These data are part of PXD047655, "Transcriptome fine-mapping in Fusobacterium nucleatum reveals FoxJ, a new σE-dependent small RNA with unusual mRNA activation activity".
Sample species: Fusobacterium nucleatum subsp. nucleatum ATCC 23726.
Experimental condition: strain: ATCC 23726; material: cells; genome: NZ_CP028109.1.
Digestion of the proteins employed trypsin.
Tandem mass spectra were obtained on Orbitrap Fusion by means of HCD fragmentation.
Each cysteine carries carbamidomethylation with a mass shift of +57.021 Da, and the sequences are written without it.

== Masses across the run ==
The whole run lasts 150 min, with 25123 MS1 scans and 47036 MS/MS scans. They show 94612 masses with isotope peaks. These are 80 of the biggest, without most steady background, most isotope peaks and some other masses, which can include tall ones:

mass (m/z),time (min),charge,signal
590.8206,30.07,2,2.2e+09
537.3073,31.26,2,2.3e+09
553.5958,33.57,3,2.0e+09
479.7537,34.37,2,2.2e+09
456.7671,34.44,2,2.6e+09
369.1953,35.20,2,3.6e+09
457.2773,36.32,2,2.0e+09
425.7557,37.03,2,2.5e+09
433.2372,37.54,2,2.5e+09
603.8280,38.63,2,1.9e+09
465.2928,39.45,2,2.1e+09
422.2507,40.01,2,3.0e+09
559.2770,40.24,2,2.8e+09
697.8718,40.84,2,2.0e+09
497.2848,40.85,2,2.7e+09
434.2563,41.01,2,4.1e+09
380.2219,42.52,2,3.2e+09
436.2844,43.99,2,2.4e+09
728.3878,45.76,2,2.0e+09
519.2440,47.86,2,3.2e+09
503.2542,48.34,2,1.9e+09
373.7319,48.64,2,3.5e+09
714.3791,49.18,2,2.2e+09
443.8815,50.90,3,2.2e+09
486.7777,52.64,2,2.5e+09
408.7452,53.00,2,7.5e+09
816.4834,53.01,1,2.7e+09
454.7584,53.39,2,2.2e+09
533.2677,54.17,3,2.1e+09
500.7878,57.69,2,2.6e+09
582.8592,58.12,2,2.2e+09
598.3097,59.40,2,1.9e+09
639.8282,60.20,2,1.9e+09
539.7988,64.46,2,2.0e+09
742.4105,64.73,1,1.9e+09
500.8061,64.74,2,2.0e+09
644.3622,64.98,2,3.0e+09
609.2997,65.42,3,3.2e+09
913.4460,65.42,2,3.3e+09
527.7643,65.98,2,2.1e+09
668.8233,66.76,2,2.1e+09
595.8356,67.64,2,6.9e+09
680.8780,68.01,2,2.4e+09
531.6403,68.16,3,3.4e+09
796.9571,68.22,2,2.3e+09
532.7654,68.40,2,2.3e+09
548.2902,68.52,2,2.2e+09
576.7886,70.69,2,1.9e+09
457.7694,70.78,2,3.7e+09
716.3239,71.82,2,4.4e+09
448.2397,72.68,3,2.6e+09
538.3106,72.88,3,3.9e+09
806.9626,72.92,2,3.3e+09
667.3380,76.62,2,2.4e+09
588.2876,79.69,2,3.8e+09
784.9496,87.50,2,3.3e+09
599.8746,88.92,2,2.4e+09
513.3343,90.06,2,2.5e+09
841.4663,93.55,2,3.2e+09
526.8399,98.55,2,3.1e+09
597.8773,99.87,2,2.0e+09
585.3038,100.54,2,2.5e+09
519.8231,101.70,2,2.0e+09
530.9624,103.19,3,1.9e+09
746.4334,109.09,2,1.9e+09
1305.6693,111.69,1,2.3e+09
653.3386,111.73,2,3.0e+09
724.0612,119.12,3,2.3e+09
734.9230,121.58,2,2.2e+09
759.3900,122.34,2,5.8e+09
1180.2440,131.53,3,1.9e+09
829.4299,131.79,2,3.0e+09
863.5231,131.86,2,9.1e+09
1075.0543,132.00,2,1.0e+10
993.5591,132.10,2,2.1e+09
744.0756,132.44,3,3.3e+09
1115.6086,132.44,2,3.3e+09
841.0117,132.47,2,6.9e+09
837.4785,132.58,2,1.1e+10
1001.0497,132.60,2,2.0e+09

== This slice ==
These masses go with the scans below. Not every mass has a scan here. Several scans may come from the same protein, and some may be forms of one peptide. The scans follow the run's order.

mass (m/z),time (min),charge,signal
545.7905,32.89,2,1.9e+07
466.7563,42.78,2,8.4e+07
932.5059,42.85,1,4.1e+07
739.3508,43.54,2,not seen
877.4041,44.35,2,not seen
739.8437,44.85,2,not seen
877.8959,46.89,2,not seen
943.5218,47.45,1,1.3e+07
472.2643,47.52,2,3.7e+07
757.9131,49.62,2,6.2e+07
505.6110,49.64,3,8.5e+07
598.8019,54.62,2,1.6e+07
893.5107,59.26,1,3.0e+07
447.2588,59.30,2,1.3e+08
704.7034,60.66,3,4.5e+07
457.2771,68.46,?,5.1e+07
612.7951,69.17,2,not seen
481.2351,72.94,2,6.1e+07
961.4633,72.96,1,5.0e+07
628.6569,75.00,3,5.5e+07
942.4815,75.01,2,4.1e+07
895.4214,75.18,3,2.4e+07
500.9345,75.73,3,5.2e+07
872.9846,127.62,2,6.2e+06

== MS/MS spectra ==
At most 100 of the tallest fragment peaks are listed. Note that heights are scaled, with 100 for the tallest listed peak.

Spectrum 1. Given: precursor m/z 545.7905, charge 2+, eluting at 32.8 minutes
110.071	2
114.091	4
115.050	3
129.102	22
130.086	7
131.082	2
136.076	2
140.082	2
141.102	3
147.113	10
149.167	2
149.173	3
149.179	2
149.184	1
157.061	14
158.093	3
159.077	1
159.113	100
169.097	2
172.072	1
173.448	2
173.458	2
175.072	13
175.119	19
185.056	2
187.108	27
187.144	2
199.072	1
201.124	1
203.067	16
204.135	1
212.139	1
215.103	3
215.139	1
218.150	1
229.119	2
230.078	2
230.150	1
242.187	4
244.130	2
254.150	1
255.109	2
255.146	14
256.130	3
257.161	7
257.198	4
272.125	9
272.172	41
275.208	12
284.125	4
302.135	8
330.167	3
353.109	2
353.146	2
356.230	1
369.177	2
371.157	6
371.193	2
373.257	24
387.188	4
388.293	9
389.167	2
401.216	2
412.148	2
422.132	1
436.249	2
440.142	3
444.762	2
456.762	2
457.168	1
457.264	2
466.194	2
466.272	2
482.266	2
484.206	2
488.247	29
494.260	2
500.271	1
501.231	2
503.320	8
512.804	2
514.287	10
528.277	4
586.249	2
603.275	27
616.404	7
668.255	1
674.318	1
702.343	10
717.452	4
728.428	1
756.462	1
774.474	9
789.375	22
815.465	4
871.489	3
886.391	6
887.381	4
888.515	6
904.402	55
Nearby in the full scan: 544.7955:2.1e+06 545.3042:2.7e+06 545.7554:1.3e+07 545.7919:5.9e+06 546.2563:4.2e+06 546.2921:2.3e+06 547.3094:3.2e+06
Candidate: SDNGTIDIKK
Chance of being right: 99%
Marked peaks: 129.102 (y1-H2O), 130.086 (y1-NH3), 147.113 (y1), 175.072 (a2), 185.056 (b2-H2O), 203.067 (b2), 257.198 (y2-H2O), 275.208 (y2), 388.293 (y3), 436.249 (y8-NH3²⁺), 444.762 (y8²⁺), 457.168 (b5-H2O), 503.320 (y4), 616.404 (y5), 717.452 (y6), 756.462 (y7-H2O), 774.474 (y7), 871.489 (y8-NH3), 888.515 (y8)
Probably co-isolated: SVDSVDSEPR [z=2] - 175.119 (y1), 187.108 (b2), 272.172 (y2), 302.135 (b3), 389.167 (b4), 401.216 (y3), 488.247 (y4), 603.275 (y5), 702.343 (y6), 789.375 (y7), 904.402 (y8)

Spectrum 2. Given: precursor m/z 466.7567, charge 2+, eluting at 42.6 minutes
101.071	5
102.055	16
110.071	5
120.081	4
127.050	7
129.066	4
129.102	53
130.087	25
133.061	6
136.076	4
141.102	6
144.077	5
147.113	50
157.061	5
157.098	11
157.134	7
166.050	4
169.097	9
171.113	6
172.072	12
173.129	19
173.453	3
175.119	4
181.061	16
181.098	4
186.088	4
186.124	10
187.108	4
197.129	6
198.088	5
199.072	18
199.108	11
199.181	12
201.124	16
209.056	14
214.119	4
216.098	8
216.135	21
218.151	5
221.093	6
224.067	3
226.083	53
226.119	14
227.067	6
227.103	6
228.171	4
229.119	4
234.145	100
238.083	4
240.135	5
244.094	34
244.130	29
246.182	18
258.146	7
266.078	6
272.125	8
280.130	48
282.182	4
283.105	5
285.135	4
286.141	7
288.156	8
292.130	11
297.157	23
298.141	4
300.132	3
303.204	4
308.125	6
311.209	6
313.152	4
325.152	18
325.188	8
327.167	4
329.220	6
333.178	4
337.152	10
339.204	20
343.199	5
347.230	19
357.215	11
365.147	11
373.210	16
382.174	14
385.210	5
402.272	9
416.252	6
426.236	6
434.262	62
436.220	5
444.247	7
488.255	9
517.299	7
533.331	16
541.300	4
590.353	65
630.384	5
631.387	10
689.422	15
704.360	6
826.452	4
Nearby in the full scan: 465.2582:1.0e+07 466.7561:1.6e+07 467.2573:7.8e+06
Candidate: ENVGVSISK
Chance of being right: 99%
Marked peaks: 102.055 (a1), 129.102 (y1-H2O), 130.087 (y1-NH3), 147.113 (y1), 157.098 (VG internal), 169.097 (VS-H2O internal), 173.129 (SI-CO internal), 186.124 (NV-CO internal), 187.108 (VS internal), 201.124 (SI internal), 214.119 (NV internal), 216.098 (a2), 216.135 (y2-H2O), 226.083 (b2-H2O), 226.119 (GVS-H2O internal), 227.067 (b2-NH3), 234.145 (y2), 244.094 (b2), 244.130 (GVS internal), 288.156 (SIS internal), 325.152 (b3-H2O), 329.220 (y3-H2O), 343.199 (VGVS internal), 347.230 (y3), 357.215 (GVSI internal), 382.174 (b4-H2O), 416.252 (y4-H2O), 434.262 (y4), 533.331 (y5), 590.353 (y6), 689.422 (y7)
Probably co-isolated: NGQLDGVVK [z=2] - 172.072 (b2), 246.182 (y2), 300.132 (b3), 402.272 (y4), 517.299 (y5), 630.384 (y6)

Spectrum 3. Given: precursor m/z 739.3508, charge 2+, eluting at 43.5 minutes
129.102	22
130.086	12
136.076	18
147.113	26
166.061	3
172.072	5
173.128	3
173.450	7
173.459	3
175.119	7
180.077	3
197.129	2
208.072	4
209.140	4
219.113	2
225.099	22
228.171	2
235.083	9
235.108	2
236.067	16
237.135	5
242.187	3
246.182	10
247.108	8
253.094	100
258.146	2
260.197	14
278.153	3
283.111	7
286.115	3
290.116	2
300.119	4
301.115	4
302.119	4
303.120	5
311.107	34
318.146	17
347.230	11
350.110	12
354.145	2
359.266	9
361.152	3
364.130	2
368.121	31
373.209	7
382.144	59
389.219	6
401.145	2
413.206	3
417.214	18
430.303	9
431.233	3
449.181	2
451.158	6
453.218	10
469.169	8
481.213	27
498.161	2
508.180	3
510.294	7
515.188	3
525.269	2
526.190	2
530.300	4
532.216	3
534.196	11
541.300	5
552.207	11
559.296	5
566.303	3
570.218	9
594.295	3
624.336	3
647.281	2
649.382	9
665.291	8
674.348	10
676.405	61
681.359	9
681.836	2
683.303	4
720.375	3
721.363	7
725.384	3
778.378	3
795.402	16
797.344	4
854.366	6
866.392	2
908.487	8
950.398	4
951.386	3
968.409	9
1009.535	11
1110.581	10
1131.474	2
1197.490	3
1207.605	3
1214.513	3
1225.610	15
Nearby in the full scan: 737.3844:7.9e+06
Candidate: DHDTTINGNYTVK
Chance of being right: 99%
Marked peaks: 129.102 (y1-H2O), 130.086 (y1-NH3), 136.076 (Y immonium), 147.113 (y1), 172.072 (NG internal), 225.099 (a2), 228.171 (y2-H2O), 235.083 (b2-H2O), 246.182 (y2), 253.094 (b2), 286.115 (NGN internal), 347.230 (y3), 350.110 (b3-H2O), 368.121 (b3), 449.181 (NGNY internal), 451.158 (b4-H2O), 469.169 (b4), 510.294 (y4), 552.207 (b5-H2O), 570.218 (b5), 624.336 (y5), 665.291 (b6-H2O), 681.359 (y6), 681.836 (y12²⁺), 683.303 (b6), 778.378 (y7-NH3), 795.402 (y7), 797.344 (b7), 854.366 (b8), 908.487 (y8), 950.398 (b9-H2O), 951.386 (b9-NH3), 968.409 (b9), 1009.535 (y9), 1110.581 (y10), 1131.474 (b10), 1207.605 (y11-H2O), 1214.513 (b11-H2O), 1225.610 (y11)

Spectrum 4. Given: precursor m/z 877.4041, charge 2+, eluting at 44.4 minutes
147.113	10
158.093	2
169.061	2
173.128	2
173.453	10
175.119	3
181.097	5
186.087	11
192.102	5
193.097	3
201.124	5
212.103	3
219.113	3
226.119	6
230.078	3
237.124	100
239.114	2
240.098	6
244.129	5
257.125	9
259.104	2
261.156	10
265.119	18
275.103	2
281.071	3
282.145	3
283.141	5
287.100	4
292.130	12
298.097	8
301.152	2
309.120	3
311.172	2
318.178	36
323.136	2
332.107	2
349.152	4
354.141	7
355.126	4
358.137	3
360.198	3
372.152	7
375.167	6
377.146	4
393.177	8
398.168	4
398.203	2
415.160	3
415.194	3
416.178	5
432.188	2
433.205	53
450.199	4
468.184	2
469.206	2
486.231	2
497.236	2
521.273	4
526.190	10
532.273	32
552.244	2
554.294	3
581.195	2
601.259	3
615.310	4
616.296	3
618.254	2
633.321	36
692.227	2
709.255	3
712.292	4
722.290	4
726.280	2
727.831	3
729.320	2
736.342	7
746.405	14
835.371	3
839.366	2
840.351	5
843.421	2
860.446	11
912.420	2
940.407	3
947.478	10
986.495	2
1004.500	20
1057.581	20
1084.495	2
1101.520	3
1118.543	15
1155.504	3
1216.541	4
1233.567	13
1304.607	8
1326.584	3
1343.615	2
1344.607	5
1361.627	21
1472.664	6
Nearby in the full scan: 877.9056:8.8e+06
Candidate: TYQGADNGSNLTVDGNK
Chance of being right: 99%
Marked peaks: 147.113 (y1), 158.093 (QG-CO internal), 173.128 (TV-CO internal), 186.087 (QG internal), 201.124 (TV internal), 230.078 (DN internal), 237.124 (a2), 244.129 (y2-NH3), 257.125 (QGA internal), 259.104 (NGS internal), 261.156 (y2), 265.119 (b2), 287.100 (DNG internal), 292.130 (YQ internal), 301.152 (y3-NH3), 318.178 (y3), 349.152 (YQG internal), 358.137 (GADN internal), 372.152 (QGAD internal), 375.167 (b3-H2O), 393.177 (b3), 415.194 (y4-H2O), 416.178 (y4-NH3), 432.188 (b4-H2O), 433.205 (y4), 450.199 (b4), 532.273 (y5), 615.310 (y6-H2O), 616.296 (y6-NH3), 618.254 (b6-H2O), 633.321 (y6), 736.342 (y15-H2O²⁺), 746.405 (y7), 843.421 (y8-NH3), 860.446 (y8), 947.478 (y9), 986.495 (y10-H2O), 1004.500 (y10), 1101.520 (y11-NH3), 1118.543 (y11), 1216.541 (y12-NH3), 1233.567 (y12), 1304.607 (y13), 1343.615 (y14-H2O), 1344.607 (y14-NH3), 1361.627 (y14), 1472.664 (y15-NH3)

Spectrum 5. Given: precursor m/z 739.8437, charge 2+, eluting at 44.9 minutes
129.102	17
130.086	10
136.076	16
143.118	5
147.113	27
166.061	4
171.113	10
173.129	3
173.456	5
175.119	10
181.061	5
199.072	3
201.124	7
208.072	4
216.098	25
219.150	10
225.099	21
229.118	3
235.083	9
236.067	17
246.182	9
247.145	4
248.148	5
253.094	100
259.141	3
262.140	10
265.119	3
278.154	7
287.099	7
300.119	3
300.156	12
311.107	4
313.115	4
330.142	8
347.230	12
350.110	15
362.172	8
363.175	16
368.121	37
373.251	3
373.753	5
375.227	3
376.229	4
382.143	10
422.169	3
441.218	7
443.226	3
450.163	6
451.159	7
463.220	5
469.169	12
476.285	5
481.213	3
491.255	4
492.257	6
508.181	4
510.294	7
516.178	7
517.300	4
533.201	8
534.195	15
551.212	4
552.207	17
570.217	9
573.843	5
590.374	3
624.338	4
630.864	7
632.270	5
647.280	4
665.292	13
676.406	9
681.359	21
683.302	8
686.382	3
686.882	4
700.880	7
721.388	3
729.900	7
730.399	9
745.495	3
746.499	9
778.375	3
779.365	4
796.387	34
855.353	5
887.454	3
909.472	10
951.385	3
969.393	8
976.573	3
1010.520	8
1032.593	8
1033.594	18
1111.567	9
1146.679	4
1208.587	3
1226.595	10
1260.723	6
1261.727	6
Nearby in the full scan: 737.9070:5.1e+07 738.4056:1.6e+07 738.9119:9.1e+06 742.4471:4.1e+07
Compared with scan 3, the neutral mass is about 0.99 Da heavier. The peaks in common include that scan's b5, b6, y1, y2, y3, y4, y5 and y6. Moved by the same mass: that scan's b8 to 855.353, b9 to 969.393, y7 to 796.387, y8 to 909.472, y9 to 1010.520.
Candidate: DHDTTIN[+0.9840]GNYTVK
Chance of being right: 99%
Marked peaks: 129.102 (y1-H2O), 130.086 (y1-NH3), 136.076 (Y immonium), 147.113 (y1), 173.129 (TV-CO internal), 201.124 (TV internal), 225.099 (a2), 229.118 (IN[+0.9840] internal), 235.083 (b2-H2O), 246.182 (y2), 253.094 (b2), 265.119 (YT internal), 287.099 (N[+0.9840]GN internal), 347.230 (y3), 350.110 (b3-H2O), 368.121 (b3), 450.163 (N[+0.9840]GNY internal), 451.159 (b4-H2O), 469.169 (b4), 510.294 (y4), 552.207 (b5-H2O), 570.217 (b5), 624.338 (y5), 665.292 (b6-H2O), 681.359 (y6), 683.302 (b6), 778.375 (y7-H2O), 779.365 (y7-NH3), 796.387 (y7), 855.353 (b8), 909.472 (y8), 951.385 (b9-H2O), 969.393 (b9), 1010.520 (y9), 1111.567 (y10), 1208.587 (y11-H2O), 1226.595 (y11)

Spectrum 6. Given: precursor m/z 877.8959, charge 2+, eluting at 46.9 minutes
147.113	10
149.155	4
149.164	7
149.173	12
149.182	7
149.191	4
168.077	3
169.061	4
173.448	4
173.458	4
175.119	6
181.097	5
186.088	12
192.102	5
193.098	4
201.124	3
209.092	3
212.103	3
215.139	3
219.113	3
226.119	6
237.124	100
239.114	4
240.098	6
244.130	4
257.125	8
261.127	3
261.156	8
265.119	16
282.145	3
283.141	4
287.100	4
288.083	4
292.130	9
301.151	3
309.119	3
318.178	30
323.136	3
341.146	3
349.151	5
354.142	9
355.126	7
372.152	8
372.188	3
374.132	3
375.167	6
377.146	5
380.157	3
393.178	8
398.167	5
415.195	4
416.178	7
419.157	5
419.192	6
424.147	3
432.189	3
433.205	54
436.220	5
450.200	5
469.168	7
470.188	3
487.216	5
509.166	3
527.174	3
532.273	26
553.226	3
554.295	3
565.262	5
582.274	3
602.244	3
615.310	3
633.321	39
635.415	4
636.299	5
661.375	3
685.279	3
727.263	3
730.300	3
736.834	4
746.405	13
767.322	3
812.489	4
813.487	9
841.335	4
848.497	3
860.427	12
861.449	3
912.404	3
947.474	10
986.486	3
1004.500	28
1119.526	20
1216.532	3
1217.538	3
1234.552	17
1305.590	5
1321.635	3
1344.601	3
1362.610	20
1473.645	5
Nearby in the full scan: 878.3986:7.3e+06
Against scan 4, the neutral mass is about 0.98 Da heavier. Recurring here: scan 4's y2, y3, y4, y5, y6, y7, y9 and y10. Moved by the same mass: scan 4's y11 to 1119.526, y12 to 1234.552, y13 to 1305.590, y14 to 1362.610.
Candidate: TYQGADN[+0.9840]GSNLTVDGNK
Chance of being right: 99%
Marked peaks: 147.113 (y1), 186.088 (QG internal), 201.124 (TV internal), 215.139 (LT internal), 237.124 (a2), 244.130 (y2-NH3), 257.125 (QGA internal), 261.156 (y2), 265.119 (b2), 287.100 (DGN internal), 288.083 (DN[+0.9840]G internal), 292.130 (YQ internal), 301.151 (y3-NH3), 318.178 (y3), 349.151 (YQG internal), 372.152 (QGAD internal), 372.188 (GSNL internal), 374.132 (N[+0.9840]GSN internal), 375.167 (b3-H2O), 393.178 (b3), 415.195 (y4-H2O), 416.178 (y4-NH3), 432.189 (b4-H2O), 433.205 (y4), 450.200 (b4), 532.273 (y5), 615.310 (y6-H2O), 633.321 (y6), 736.834 (y15-H2O²⁺), 746.405 (y7), 947.474 (y9), 986.486 (y10-H2O), 1004.500 (y10), 1119.526 (y11), 1217.538 (y12-NH3), 1234.552 (y12), 1305.590 (y13), 1344.601 (y14-H2O), 1362.610 (y14), 1473.645 (y15-NH3)

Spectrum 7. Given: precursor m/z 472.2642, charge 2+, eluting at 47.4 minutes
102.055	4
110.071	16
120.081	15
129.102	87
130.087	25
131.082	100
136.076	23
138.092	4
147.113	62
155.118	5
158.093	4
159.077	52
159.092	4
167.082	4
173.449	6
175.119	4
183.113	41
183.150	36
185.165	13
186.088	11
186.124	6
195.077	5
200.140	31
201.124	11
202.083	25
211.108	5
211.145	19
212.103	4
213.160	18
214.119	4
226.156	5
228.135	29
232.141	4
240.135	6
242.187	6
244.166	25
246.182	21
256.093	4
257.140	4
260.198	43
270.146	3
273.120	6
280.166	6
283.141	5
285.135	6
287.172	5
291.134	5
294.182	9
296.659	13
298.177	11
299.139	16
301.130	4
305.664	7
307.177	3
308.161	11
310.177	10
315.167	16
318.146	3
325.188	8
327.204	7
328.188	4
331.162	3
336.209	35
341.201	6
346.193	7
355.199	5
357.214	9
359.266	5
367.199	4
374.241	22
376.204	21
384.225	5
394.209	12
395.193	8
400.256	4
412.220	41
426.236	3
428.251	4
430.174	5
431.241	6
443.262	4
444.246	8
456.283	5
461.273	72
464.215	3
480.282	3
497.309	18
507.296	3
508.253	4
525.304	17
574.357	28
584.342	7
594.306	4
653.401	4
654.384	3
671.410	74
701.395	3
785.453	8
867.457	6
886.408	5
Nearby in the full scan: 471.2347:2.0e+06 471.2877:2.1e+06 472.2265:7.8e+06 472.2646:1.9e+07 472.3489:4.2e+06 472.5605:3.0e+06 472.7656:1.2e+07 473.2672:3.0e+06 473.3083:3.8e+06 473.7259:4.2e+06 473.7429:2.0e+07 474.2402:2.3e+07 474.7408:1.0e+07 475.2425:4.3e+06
Candidate: SANPISNIK
Chance of being right: 99%
Marked peaks: 129.102 (y1-H2O), 130.087 (y1-NH3), 131.082 (a2), 147.113 (y1), 159.077 (b2), 242.187 (y2-H2O), 256.093 (b3-NH3), 260.198 (y2), 273.120 (b3), 280.166 (PIS-H2O internal), 283.141 (ANP internal), 298.177 (PIS internal), 315.167 (ISN internal), 325.188 (NPI internal), 327.204 (y6-H2O²⁺), 336.209 (y6²⁺), 357.214 (y3-NH3), 374.241 (y3), 384.225 (y7-H2O²⁺), 412.220 (NPIS internal), 428.251 (ISNI internal), 443.262 (y4-H2O), 444.246 (y4-NH3), 461.273 (y4), 525.304 (PISNI internal), 574.357 (y5), 653.401 (y6-H2O), 654.384 (y6-NH3), 671.410 (y6), 785.453 (y7)

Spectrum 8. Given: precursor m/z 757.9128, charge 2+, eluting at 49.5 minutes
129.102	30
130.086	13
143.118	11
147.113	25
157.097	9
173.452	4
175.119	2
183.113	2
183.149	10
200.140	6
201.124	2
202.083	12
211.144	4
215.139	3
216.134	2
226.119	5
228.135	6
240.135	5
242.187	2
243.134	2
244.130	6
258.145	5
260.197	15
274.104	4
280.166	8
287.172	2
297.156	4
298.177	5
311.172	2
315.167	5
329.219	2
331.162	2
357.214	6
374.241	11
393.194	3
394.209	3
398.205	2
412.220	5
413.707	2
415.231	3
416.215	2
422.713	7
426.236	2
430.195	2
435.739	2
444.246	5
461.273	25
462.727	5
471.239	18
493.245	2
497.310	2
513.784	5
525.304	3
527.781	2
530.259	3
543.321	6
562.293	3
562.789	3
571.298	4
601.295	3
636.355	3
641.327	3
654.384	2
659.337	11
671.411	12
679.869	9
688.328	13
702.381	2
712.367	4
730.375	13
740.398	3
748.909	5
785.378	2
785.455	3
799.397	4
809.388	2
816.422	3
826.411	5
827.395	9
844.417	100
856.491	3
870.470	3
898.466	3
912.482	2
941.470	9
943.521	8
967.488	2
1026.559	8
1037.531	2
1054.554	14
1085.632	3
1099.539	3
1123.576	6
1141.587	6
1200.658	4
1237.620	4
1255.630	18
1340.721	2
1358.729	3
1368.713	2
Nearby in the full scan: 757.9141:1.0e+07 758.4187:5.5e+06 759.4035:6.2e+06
Relative to scan 7, this peptide measures about 571.30 Da heavier. Shared peaks include scan 7's y1, y2, y3, y4, y6 and y7. Shifted by that mass: scan 7's b2 to 730.375 (b8 here), b3 to 844.417 (b9 here).
Candidate: GVSADK[+14.0157]SANPISNIK
Chance of being right: 90%
Marked peaks: 129.102 (a2), 130.086 (y1-NH3), 147.113 (y1), 157.097 (b2), 183.113 (IS-H2O internal), 183.149 (PI-CO internal), 200.140 (NI-CO internal), 201.124 (IS internal), 202.083 (SN internal), 211.144 (PI internal), 216.134 (a3), 226.119 (b3-H2O), 228.135 (NI internal), 242.187 (y2-H2O), 244.130 (b3), 258.145 (DK[+14.0157] internal), 260.197 (y2), 274.104 (SAD internal), 280.166 (PIS-H2O internal), 287.172 (a4), 297.156 (b4-H2O), 298.177 (PIS internal), 315.167 (b4), 357.214 (y3-NH3), 374.241 (y3), 412.220 (NPIS internal), 413.707 (b9-H2O²⁺), 415.231 (K[+14.0157]SAN internal), 416.215 (SADK[+14.0157] internal), 422.713 (b9²⁺), 430.195 (b5), 444.246 (y4-NH3), 461.273 (y4), 462.727 (b10-NH3²⁺), 471.239 (b10²⁺), 525.304 (PISNI internal), 527.781 (b11²⁺), 543.321 (y10²⁺), 562.293 (b12-H2O²⁺), 562.789 (b12-NH3²⁺), 571.298 (b12²⁺), 636.355 (y12²⁺), 641.327 (b7-H2O), 654.384 (y6-NH3), 659.337 (b7), 671.411 (y6), 679.869 (y13²⁺), 702.381 (a8), 712.367 (b8-H2O), 730.375 (b8), 748.909 (parent-H2O²⁺), 785.455 (y7), 816.422 (a9), 826.411 (b9-H2O), 827.395 (b9-NH3), 844.417 (b9), 856.491 (y8), 941.470 (b10), 943.521 (y9), 1026.559 (a11), 1037.531 (b11-NH3), 1054.554 (b11), 1085.632 (y10), 1123.576 (b12-H2O), 1141.587 (b12), 1200.658 (y11), 1237.620 (b13-H2O), 1255.630 (b13), 1340.721 (y13-H2O), 1358.729 (y13), 1368.713 (b14)

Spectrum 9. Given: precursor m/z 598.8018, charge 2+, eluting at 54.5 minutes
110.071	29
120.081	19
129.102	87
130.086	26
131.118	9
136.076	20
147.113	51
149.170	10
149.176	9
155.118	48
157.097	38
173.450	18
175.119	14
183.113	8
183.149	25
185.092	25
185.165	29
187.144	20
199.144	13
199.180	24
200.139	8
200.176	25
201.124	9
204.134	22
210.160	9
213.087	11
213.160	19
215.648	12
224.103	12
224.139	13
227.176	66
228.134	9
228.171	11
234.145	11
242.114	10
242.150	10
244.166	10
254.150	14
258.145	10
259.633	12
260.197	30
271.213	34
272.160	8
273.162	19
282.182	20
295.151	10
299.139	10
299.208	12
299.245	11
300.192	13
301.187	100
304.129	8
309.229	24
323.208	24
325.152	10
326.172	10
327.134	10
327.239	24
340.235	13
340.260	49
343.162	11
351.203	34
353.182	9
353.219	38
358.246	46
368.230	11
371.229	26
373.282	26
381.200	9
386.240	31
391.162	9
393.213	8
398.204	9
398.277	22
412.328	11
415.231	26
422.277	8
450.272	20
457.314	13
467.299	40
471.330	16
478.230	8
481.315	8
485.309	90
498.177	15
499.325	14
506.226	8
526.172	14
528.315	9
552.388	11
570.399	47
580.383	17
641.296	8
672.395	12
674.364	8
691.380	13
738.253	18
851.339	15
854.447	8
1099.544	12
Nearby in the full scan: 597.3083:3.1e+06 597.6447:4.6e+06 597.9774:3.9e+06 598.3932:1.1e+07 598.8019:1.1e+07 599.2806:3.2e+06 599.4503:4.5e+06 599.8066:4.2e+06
Candidate: PSGTYYLNPGK
Chance of being right: 99%
Marked peaks: 129.102 (y1-H2O), 130.086 (y1-NH3), 136.076 (Y immonium), 147.113 (y1), 157.097 (a2), 185.092 (b2), 204.134 (y2), 224.103 (b3-H2O), 242.114 (b3), 301.187 (y3), 325.152 (b4-H2O), 343.162 (b4), 398.204 (y4-NH3), 415.231 (y4), 478.230 (a5), 506.226 (b5), 528.315 (y5), 691.380 (y6), 854.447 (y7), 1099.544 (y10)

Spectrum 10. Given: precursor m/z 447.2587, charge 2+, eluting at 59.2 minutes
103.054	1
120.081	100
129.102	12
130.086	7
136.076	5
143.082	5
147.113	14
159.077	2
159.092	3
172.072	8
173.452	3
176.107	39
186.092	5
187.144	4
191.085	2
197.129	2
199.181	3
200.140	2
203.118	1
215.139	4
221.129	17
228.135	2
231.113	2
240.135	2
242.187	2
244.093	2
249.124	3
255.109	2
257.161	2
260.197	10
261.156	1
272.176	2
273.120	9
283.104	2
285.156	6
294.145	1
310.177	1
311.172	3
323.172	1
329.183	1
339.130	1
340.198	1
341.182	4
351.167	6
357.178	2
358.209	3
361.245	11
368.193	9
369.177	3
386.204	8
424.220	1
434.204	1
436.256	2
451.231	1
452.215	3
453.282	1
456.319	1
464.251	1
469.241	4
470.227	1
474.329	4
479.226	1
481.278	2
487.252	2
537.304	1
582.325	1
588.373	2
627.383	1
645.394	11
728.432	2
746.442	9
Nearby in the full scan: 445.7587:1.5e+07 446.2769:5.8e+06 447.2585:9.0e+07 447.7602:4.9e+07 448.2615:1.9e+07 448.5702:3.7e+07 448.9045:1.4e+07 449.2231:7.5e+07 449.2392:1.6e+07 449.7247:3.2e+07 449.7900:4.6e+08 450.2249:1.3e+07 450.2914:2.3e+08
Candidate: FTGNLTLK
Chance of being right: 99%
Marked peaks: 120.081 (F immonium), 129.102 (y1-H2O), 130.086 (y1-NH3), 147.113 (y1), 159.077 (TG internal), 172.072 (GN internal), 187.144 (LT-CO internal), 197.129 (LT-H2O internal), 200.140 (NL-CO internal), 215.139 (LT internal), 221.129 (a2), 228.135 (NL internal), 231.113 (b2-H2O), 242.187 (y2-H2O), 249.124 (b2), 255.109 (TGN-H2O internal), 260.197 (y2), 273.120 (TGN internal), 285.156 (GNL internal), 311.172 (NLT-H2O internal), 329.183 (NLT internal), 361.245 (y3), 386.204 (TGNL internal), 456.319 (y4-H2O), 474.329 (y4), 588.373 (y5), 627.383 (y6-H2O), 645.394 (y6), 728.432 (y7-H2O), 746.442 (y7)

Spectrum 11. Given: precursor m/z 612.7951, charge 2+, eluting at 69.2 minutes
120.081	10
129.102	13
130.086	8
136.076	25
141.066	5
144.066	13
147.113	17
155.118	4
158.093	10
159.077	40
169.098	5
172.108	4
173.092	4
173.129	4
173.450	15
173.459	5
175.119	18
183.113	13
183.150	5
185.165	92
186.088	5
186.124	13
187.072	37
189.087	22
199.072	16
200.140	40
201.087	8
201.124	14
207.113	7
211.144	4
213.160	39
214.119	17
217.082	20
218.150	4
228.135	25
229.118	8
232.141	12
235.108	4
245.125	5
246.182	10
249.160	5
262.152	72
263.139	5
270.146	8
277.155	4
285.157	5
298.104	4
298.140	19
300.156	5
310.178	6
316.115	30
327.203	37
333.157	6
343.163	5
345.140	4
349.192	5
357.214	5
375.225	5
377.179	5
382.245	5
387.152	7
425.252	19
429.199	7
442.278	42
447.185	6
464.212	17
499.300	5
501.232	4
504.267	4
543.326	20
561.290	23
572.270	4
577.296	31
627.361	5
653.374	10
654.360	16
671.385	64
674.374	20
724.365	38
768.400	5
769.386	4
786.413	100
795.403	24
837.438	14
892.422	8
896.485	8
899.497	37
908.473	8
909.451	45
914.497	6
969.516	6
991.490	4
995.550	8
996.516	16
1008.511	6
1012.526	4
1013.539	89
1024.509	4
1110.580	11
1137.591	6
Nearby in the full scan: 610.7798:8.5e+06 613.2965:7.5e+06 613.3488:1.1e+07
Candidate: DTVNAFISDSR
Chance of being right: 99%
Marked peaks: 120.081 (F immonium), 158.093 (y1-NH3), 175.119 (y1), 189.087 (a2), 199.072 (b2-H2O), 217.082 (b2), 245.125 (y2-NH3), 262.152 (y2), 285.157 (VNA internal), 298.140 (b3-H2O), 333.157 (NAF internal), 377.179 (y3), 447.185 (y4-NH3), 464.212 (y4), 501.232 (b5), 577.296 (y5), 724.365 (y6), 795.403 (y7), 892.422 (y8-NH3), 909.451 (y8), 991.490 (y9-NH3), 1008.511 (y9)
Probably co-isolated: DAEAYLGEEVK [z=2] - 147.113 (y1), 187.072 (b2), 246.182 (y2), 316.115 (b3), 375.225 (y3), 387.152 (b4), 504.267 (y4), 561.290 (y5), 674.374 (y6), 837.438 (y7), 908.473 (y8)

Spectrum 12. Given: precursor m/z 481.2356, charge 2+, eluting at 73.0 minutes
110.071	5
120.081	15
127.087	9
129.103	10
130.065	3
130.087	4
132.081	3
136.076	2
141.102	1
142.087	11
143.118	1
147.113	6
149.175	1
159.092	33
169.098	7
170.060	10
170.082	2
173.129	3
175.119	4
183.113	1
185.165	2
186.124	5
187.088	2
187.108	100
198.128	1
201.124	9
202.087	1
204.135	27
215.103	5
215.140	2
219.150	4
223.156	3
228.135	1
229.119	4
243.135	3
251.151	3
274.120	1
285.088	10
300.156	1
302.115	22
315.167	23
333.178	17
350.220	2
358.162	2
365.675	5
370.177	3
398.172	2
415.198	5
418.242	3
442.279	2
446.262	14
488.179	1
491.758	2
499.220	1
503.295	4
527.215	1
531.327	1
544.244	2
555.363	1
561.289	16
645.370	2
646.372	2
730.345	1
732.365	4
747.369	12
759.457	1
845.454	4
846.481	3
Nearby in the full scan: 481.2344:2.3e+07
Candidate: DVWDIEGK
Chance of being right: 99%
Marked peaks: 129.103 (y1-H2O), 130.087 (y1-NH3), 147.113 (y1), 159.092 (W immonium), 186.124 (y2-H2O), 187.108 (a2), 201.124 (DI-CO internal), 204.135 (y2), 215.103 (b2), 215.140 (IE-CO internal), 229.119 (DI internal), 243.135 (IE internal), 274.120 (WD-CO internal), 300.156 (IEG internal), 302.115 (WD internal), 315.167 (y3-H2O), 333.178 (y3), 358.162 (DIE internal), 365.675 (y6-NH3²⁺), 415.198 (WDI internal), 446.262 (y4), 544.244 (WDIE internal), 561.289 (y5), 730.345 (y6-NH3), 747.369 (y6)

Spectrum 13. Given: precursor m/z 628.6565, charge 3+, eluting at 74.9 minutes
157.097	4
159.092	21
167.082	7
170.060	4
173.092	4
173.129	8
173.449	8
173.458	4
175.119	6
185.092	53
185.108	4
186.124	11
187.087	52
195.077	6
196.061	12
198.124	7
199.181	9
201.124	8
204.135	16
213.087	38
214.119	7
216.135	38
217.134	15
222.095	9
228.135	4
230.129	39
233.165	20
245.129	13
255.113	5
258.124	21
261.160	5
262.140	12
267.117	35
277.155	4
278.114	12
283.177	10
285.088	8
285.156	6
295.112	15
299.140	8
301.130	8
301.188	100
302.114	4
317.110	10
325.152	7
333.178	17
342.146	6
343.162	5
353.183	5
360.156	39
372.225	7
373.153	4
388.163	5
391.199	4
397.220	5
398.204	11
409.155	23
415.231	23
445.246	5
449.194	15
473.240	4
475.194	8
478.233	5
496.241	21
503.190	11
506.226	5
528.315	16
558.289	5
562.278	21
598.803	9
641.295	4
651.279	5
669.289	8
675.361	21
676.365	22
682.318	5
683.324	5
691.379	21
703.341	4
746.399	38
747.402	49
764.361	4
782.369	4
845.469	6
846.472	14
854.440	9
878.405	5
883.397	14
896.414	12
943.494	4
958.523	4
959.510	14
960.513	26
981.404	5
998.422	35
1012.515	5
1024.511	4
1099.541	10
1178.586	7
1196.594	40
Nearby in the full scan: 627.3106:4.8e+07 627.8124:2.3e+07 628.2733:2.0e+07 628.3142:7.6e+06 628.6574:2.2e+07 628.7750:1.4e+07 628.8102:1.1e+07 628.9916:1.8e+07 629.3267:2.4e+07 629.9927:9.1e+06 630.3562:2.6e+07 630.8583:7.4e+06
Against scan 9, the neutral mass is about 687.36 Da heavier. Recurring here: that scan's y2, y3, y4, y5, y6, y7 and y10.
Candidate: DPFISKPSGTYYLNPGK
Chance of being right: 99%
Marked peaks: 185.092 (a2), 186.124 (y2-H2O), 195.077 (b2-H2O), 204.135 (y2), 213.087 (b2), 283.177 (y3-H2O), 301.188 (y3), 342.146 (b3-H2O), 343.162 (PSGT internal), 360.156 (b3), 391.199 (YLN internal), 397.220 (y4-H2O), 398.204 (y4-NH3), 415.231 (y4), 445.246 (a4), 473.240 (b4), 506.226 (PSGTY internal), 528.315 (y5), 598.803 (y11²⁺), 669.289 (PSGTYY internal), 691.379 (y6), 854.440 (y7), 1012.515 (y9), 1099.541 (y10), 1178.586 (y11-H2O), 1196.594 (y11)
Probably co-isolated: MYNVAIIGCGR [z=2] - 175.119 (y1), 295.112 (b2), 409.155 (b3), 449.194 (y4), 562.278 (y5), 675.361 (y6), 746.399 (y7), 845.469 (y8), 959.510 (y9)

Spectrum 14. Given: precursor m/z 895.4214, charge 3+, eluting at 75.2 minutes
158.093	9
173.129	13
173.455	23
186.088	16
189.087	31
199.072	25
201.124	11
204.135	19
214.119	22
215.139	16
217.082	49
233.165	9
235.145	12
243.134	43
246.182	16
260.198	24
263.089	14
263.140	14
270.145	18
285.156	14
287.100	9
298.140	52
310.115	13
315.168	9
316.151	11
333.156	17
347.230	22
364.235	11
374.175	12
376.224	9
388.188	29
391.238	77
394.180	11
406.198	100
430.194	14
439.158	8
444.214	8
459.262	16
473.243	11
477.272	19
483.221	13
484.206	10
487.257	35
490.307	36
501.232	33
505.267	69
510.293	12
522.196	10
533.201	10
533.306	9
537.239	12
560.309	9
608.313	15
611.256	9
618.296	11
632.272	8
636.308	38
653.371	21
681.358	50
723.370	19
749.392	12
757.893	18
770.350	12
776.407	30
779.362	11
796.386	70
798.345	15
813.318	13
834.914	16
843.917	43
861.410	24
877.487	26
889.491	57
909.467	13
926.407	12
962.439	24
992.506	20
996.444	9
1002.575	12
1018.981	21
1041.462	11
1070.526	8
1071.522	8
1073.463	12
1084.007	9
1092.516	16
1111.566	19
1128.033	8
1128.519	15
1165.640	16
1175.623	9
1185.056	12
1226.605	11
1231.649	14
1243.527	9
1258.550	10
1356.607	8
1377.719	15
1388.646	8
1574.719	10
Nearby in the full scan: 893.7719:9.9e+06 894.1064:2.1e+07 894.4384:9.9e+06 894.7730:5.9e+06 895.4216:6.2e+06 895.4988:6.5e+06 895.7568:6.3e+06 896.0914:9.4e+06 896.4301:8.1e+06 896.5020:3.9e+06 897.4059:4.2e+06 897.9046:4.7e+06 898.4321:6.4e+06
Against scan 5, this peptide measures about 1205.57 Da heavier. The peaks in common include scan 5's y2, y3, y4, y6, y7, y8 and y10.
Candidate: DTVNAFISDSRDHDTTIN[+0.9840]GNYTVK
Chance of being right: 98%
Marked peaks: 189.087 (a2), 199.072 (b2-H2O), 217.082 (b2), 246.182 (y2), 285.156 (VNA internal), 287.100 (N[+0.9840]GN internal), 298.140 (b3-H2O), 315.168 (TVN internal), 316.151 (b3), 333.156 (NAF internal), 347.230 (y3), 430.194 (b4), 483.221 (b5-H2O), 484.206 (b5-NH3), 501.232 (b5), 510.293 (y4), 681.358 (y6), 779.362 (y7-NH3), 796.386 (y7), 861.410 (y15²⁺), 909.467 (y8), 962.439 (y17²⁺), 992.506 (y9-H2O), 1018.981 (y18²⁺), 1084.007 (y19-NH3²⁺), 1092.516 (y19²⁺), 1111.566 (y10), 1128.033 (y20²⁺), 1185.056 (y21²⁺)

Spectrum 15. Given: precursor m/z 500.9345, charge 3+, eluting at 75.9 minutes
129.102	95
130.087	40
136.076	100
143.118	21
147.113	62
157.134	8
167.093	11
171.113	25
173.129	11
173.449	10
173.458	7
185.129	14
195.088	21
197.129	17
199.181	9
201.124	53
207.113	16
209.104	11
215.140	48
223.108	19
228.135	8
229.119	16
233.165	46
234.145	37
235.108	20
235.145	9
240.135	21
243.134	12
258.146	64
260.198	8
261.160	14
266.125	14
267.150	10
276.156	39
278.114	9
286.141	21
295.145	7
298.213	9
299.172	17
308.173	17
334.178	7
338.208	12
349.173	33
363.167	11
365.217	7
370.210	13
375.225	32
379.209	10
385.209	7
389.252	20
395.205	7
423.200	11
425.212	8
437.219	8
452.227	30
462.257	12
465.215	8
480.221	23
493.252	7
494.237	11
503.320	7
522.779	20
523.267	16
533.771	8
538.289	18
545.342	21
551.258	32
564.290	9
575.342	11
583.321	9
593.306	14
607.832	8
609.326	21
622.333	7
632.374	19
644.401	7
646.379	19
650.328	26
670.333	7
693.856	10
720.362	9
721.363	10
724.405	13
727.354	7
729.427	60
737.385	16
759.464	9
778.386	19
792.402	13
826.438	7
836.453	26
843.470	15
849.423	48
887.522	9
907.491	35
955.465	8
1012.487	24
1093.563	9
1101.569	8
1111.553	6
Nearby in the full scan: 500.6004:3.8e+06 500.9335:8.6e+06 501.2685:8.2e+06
Candidate: LFFSYNPSGVGGKK
Chance of being right: 99%
Marked peaks: 129.102 (y1-H2O), 130.087 (y1-NH3), 136.076 (Y immonium), 147.113 (y1), 233.165 (a2), 261.160 (b2), 365.217 (y8²⁺), 389.252 (y4), 545.342 (y6), 632.374 (y7), 729.427 (y8), 826.438 (y9-NH3), 843.470 (y9), 1093.563 (y11)
Probably co-isolated: LGDLGHAVQAYVEK [z=3] - 171.113 (b2), 276.156 (y2), 286.141 (b3), 375.225 (y3), 538.289 (y4), 593.306 (b6), 609.326 (y5), 737.385 (y6), 836.453 (y7), 907.491 (y8), 1101.569 (y10)

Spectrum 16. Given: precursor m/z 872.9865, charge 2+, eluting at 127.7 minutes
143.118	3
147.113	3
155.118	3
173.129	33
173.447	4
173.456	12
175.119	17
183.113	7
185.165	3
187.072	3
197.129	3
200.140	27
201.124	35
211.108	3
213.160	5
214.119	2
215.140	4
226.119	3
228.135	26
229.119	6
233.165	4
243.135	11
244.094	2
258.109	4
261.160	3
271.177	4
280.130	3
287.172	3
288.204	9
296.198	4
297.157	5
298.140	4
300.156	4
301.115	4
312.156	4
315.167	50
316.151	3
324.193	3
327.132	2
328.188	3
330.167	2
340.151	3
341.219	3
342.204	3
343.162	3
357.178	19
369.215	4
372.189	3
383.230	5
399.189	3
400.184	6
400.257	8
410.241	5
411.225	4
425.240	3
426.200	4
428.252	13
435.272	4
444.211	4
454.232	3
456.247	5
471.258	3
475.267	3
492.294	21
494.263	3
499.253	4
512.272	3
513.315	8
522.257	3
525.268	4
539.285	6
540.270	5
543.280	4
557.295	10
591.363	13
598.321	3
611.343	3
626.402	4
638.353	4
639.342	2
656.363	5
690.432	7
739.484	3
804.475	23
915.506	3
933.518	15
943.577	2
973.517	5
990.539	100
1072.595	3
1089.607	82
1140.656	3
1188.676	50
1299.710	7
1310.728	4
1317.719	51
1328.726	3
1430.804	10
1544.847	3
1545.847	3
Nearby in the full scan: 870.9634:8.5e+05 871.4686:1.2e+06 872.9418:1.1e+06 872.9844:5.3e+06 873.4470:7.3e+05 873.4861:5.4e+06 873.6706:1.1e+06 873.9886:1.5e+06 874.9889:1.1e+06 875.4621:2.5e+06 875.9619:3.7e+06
Candidate: SLNIEVVGENVVGFLR
Chance of being right: 99%
Marked peaks: 173.129 (a2), 175.119 (y1), 183.113 (b2-H2O), 187.072 (GE internal), 200.140 (LN-CO internal), 201.124 (b2), 211.108 (EV-H2O internal), 214.119 (NV internal), 215.140 (IE-CO internal), 228.135 (LN internal), 229.119 (EV internal), 233.165 (FL-CO internal), 243.135 (IE internal), 244.094 (EN internal), 261.160 (FL internal), 271.177 (y2-NH3), 287.172 (a3), 288.204 (y2), 297.157 (b3-H2O), 298.140 (b3-NH3), 301.115 (GEN internal), 315.167 (b3), 324.193 (IEV-H2O internal), 328.188 (EVV internal), 341.219 (LNI internal), 342.204 (IEV internal), 343.162 (ENV internal), 357.178 (NIE internal), 400.184 (VGEN internal), 400.257 (a4), 410.241 (b4-H2O), 411.225 (b4-NH3), 428.252 (b4), 435.272 (y3), 456.247 (NIEV internal), 475.267 (y4-NH3), 492.294 (y4), 539.285 (b5-H2O), 540.270 (b5-NH3), 557.295 (b5), 591.363 (y5), 638.353 (b6-H2O), 639.342 (b6-NH3), 656.363 (b6), 690.432 (y6), 804.475 (y7), 915.506 (y8-H2O), 933.518 (y8), 973.517 (y9-NH3), 990.539 (y9), 1089.607 (y10), 1188.676 (y11), 1299.710 (y12-H2O), 1317.719 (y12), 1430.804 (y13), 1544.847 (y14), 1545.847 (y14 13C)

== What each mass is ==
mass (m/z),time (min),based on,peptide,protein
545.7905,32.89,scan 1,SDNGTIDIKK,Autotransporter beta-domain protein (D5RBW2)
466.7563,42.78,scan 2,ENVGVSISK,Autotransporter beta-domain protein (D5RBW2)
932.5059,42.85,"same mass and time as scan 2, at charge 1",ENVGVSISK,Autotransporter beta-domain protein (D5RBW2)
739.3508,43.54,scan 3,DHDTTINGNYTVK,Autotransporter beta-domain protein (D5RBW2)
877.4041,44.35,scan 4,TYQGADNGSNLTVDGNK,Autotransporter beta-domain protein (D5RBW2)
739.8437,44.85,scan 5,DHDTTIN[+0.9840]GNYTVK,Autotransporter beta-domain protein (D5RBW2)
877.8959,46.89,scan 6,TYQGADN[+0.9840]GSNLTVDGNK,Autotransporter beta-domain protein (D5RBW2)
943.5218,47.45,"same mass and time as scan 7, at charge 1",SANPISNIK,Autotransporter beta-domain protein (D5RBW2)
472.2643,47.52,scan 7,SANPISNIK,Autotransporter beta-domain protein (D5RBW2)
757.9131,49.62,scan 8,GVSADK[+14.0157]SANPISNIK,Autotransporter beta-domain protein (D5RBW2)
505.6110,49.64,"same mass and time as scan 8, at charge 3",GVSADK[+14.0157]SANPISNIK,Autotransporter beta-domain protein (D5RBW2)
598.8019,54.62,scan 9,PSGTYYLNPGK,Autotransporter beta-domain protein (D5RBW2)
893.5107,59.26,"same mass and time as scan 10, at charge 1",FTGNLTLK,Autotransporter beta-domain protein (D5RBW2)
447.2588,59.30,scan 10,FTGNLTLK,Autotransporter beta-domain protein (D5RBW2)
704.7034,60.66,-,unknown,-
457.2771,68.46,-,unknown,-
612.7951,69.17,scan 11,DTVNAFISDSR,Autotransporter beta-domain protein (D5RBW2)
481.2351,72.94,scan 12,DVWDIEGK,Autotransporter beta-domain protein (D5RBW2)
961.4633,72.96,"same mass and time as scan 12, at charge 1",DVWDIEGK,Autotransporter beta-domain protein (D5RBW2)
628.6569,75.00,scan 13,DPFISKPSGTYYLNPGK,Autotransporter beta-domain protein (D5RBW2)
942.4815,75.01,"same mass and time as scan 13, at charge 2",DPFISKPSGTYYLNPGK,Autotransporter beta-domain protein (D5RBW2)
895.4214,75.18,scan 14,DTVNAFISDSRDHDTTIN[+0.9840]GNYTVK,Autotransporter beta-domain protein (D5RBW2)
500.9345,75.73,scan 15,LFFSYNPSGVGGKK,Autotransporter beta-domain protein (D5RBW2)
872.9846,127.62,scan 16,SLNIEVVGENVVGFLR,Autotransporter beta-domain protein (D5RBW2)

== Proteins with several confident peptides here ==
- Scans 1, 2, 3, 4, 5, 6, 7, 8, 9, 10, 11, 12, 13, 14, 15 and 16: 14 peptides of Autotransporter beta-domain protein (HMPREF0397_0697, D5RBW2). These scans cover residues 323-339, 344-351, 354-377, 387-400, 423-430, 564-580, 600-639 and 675-684 of its 2214 residues.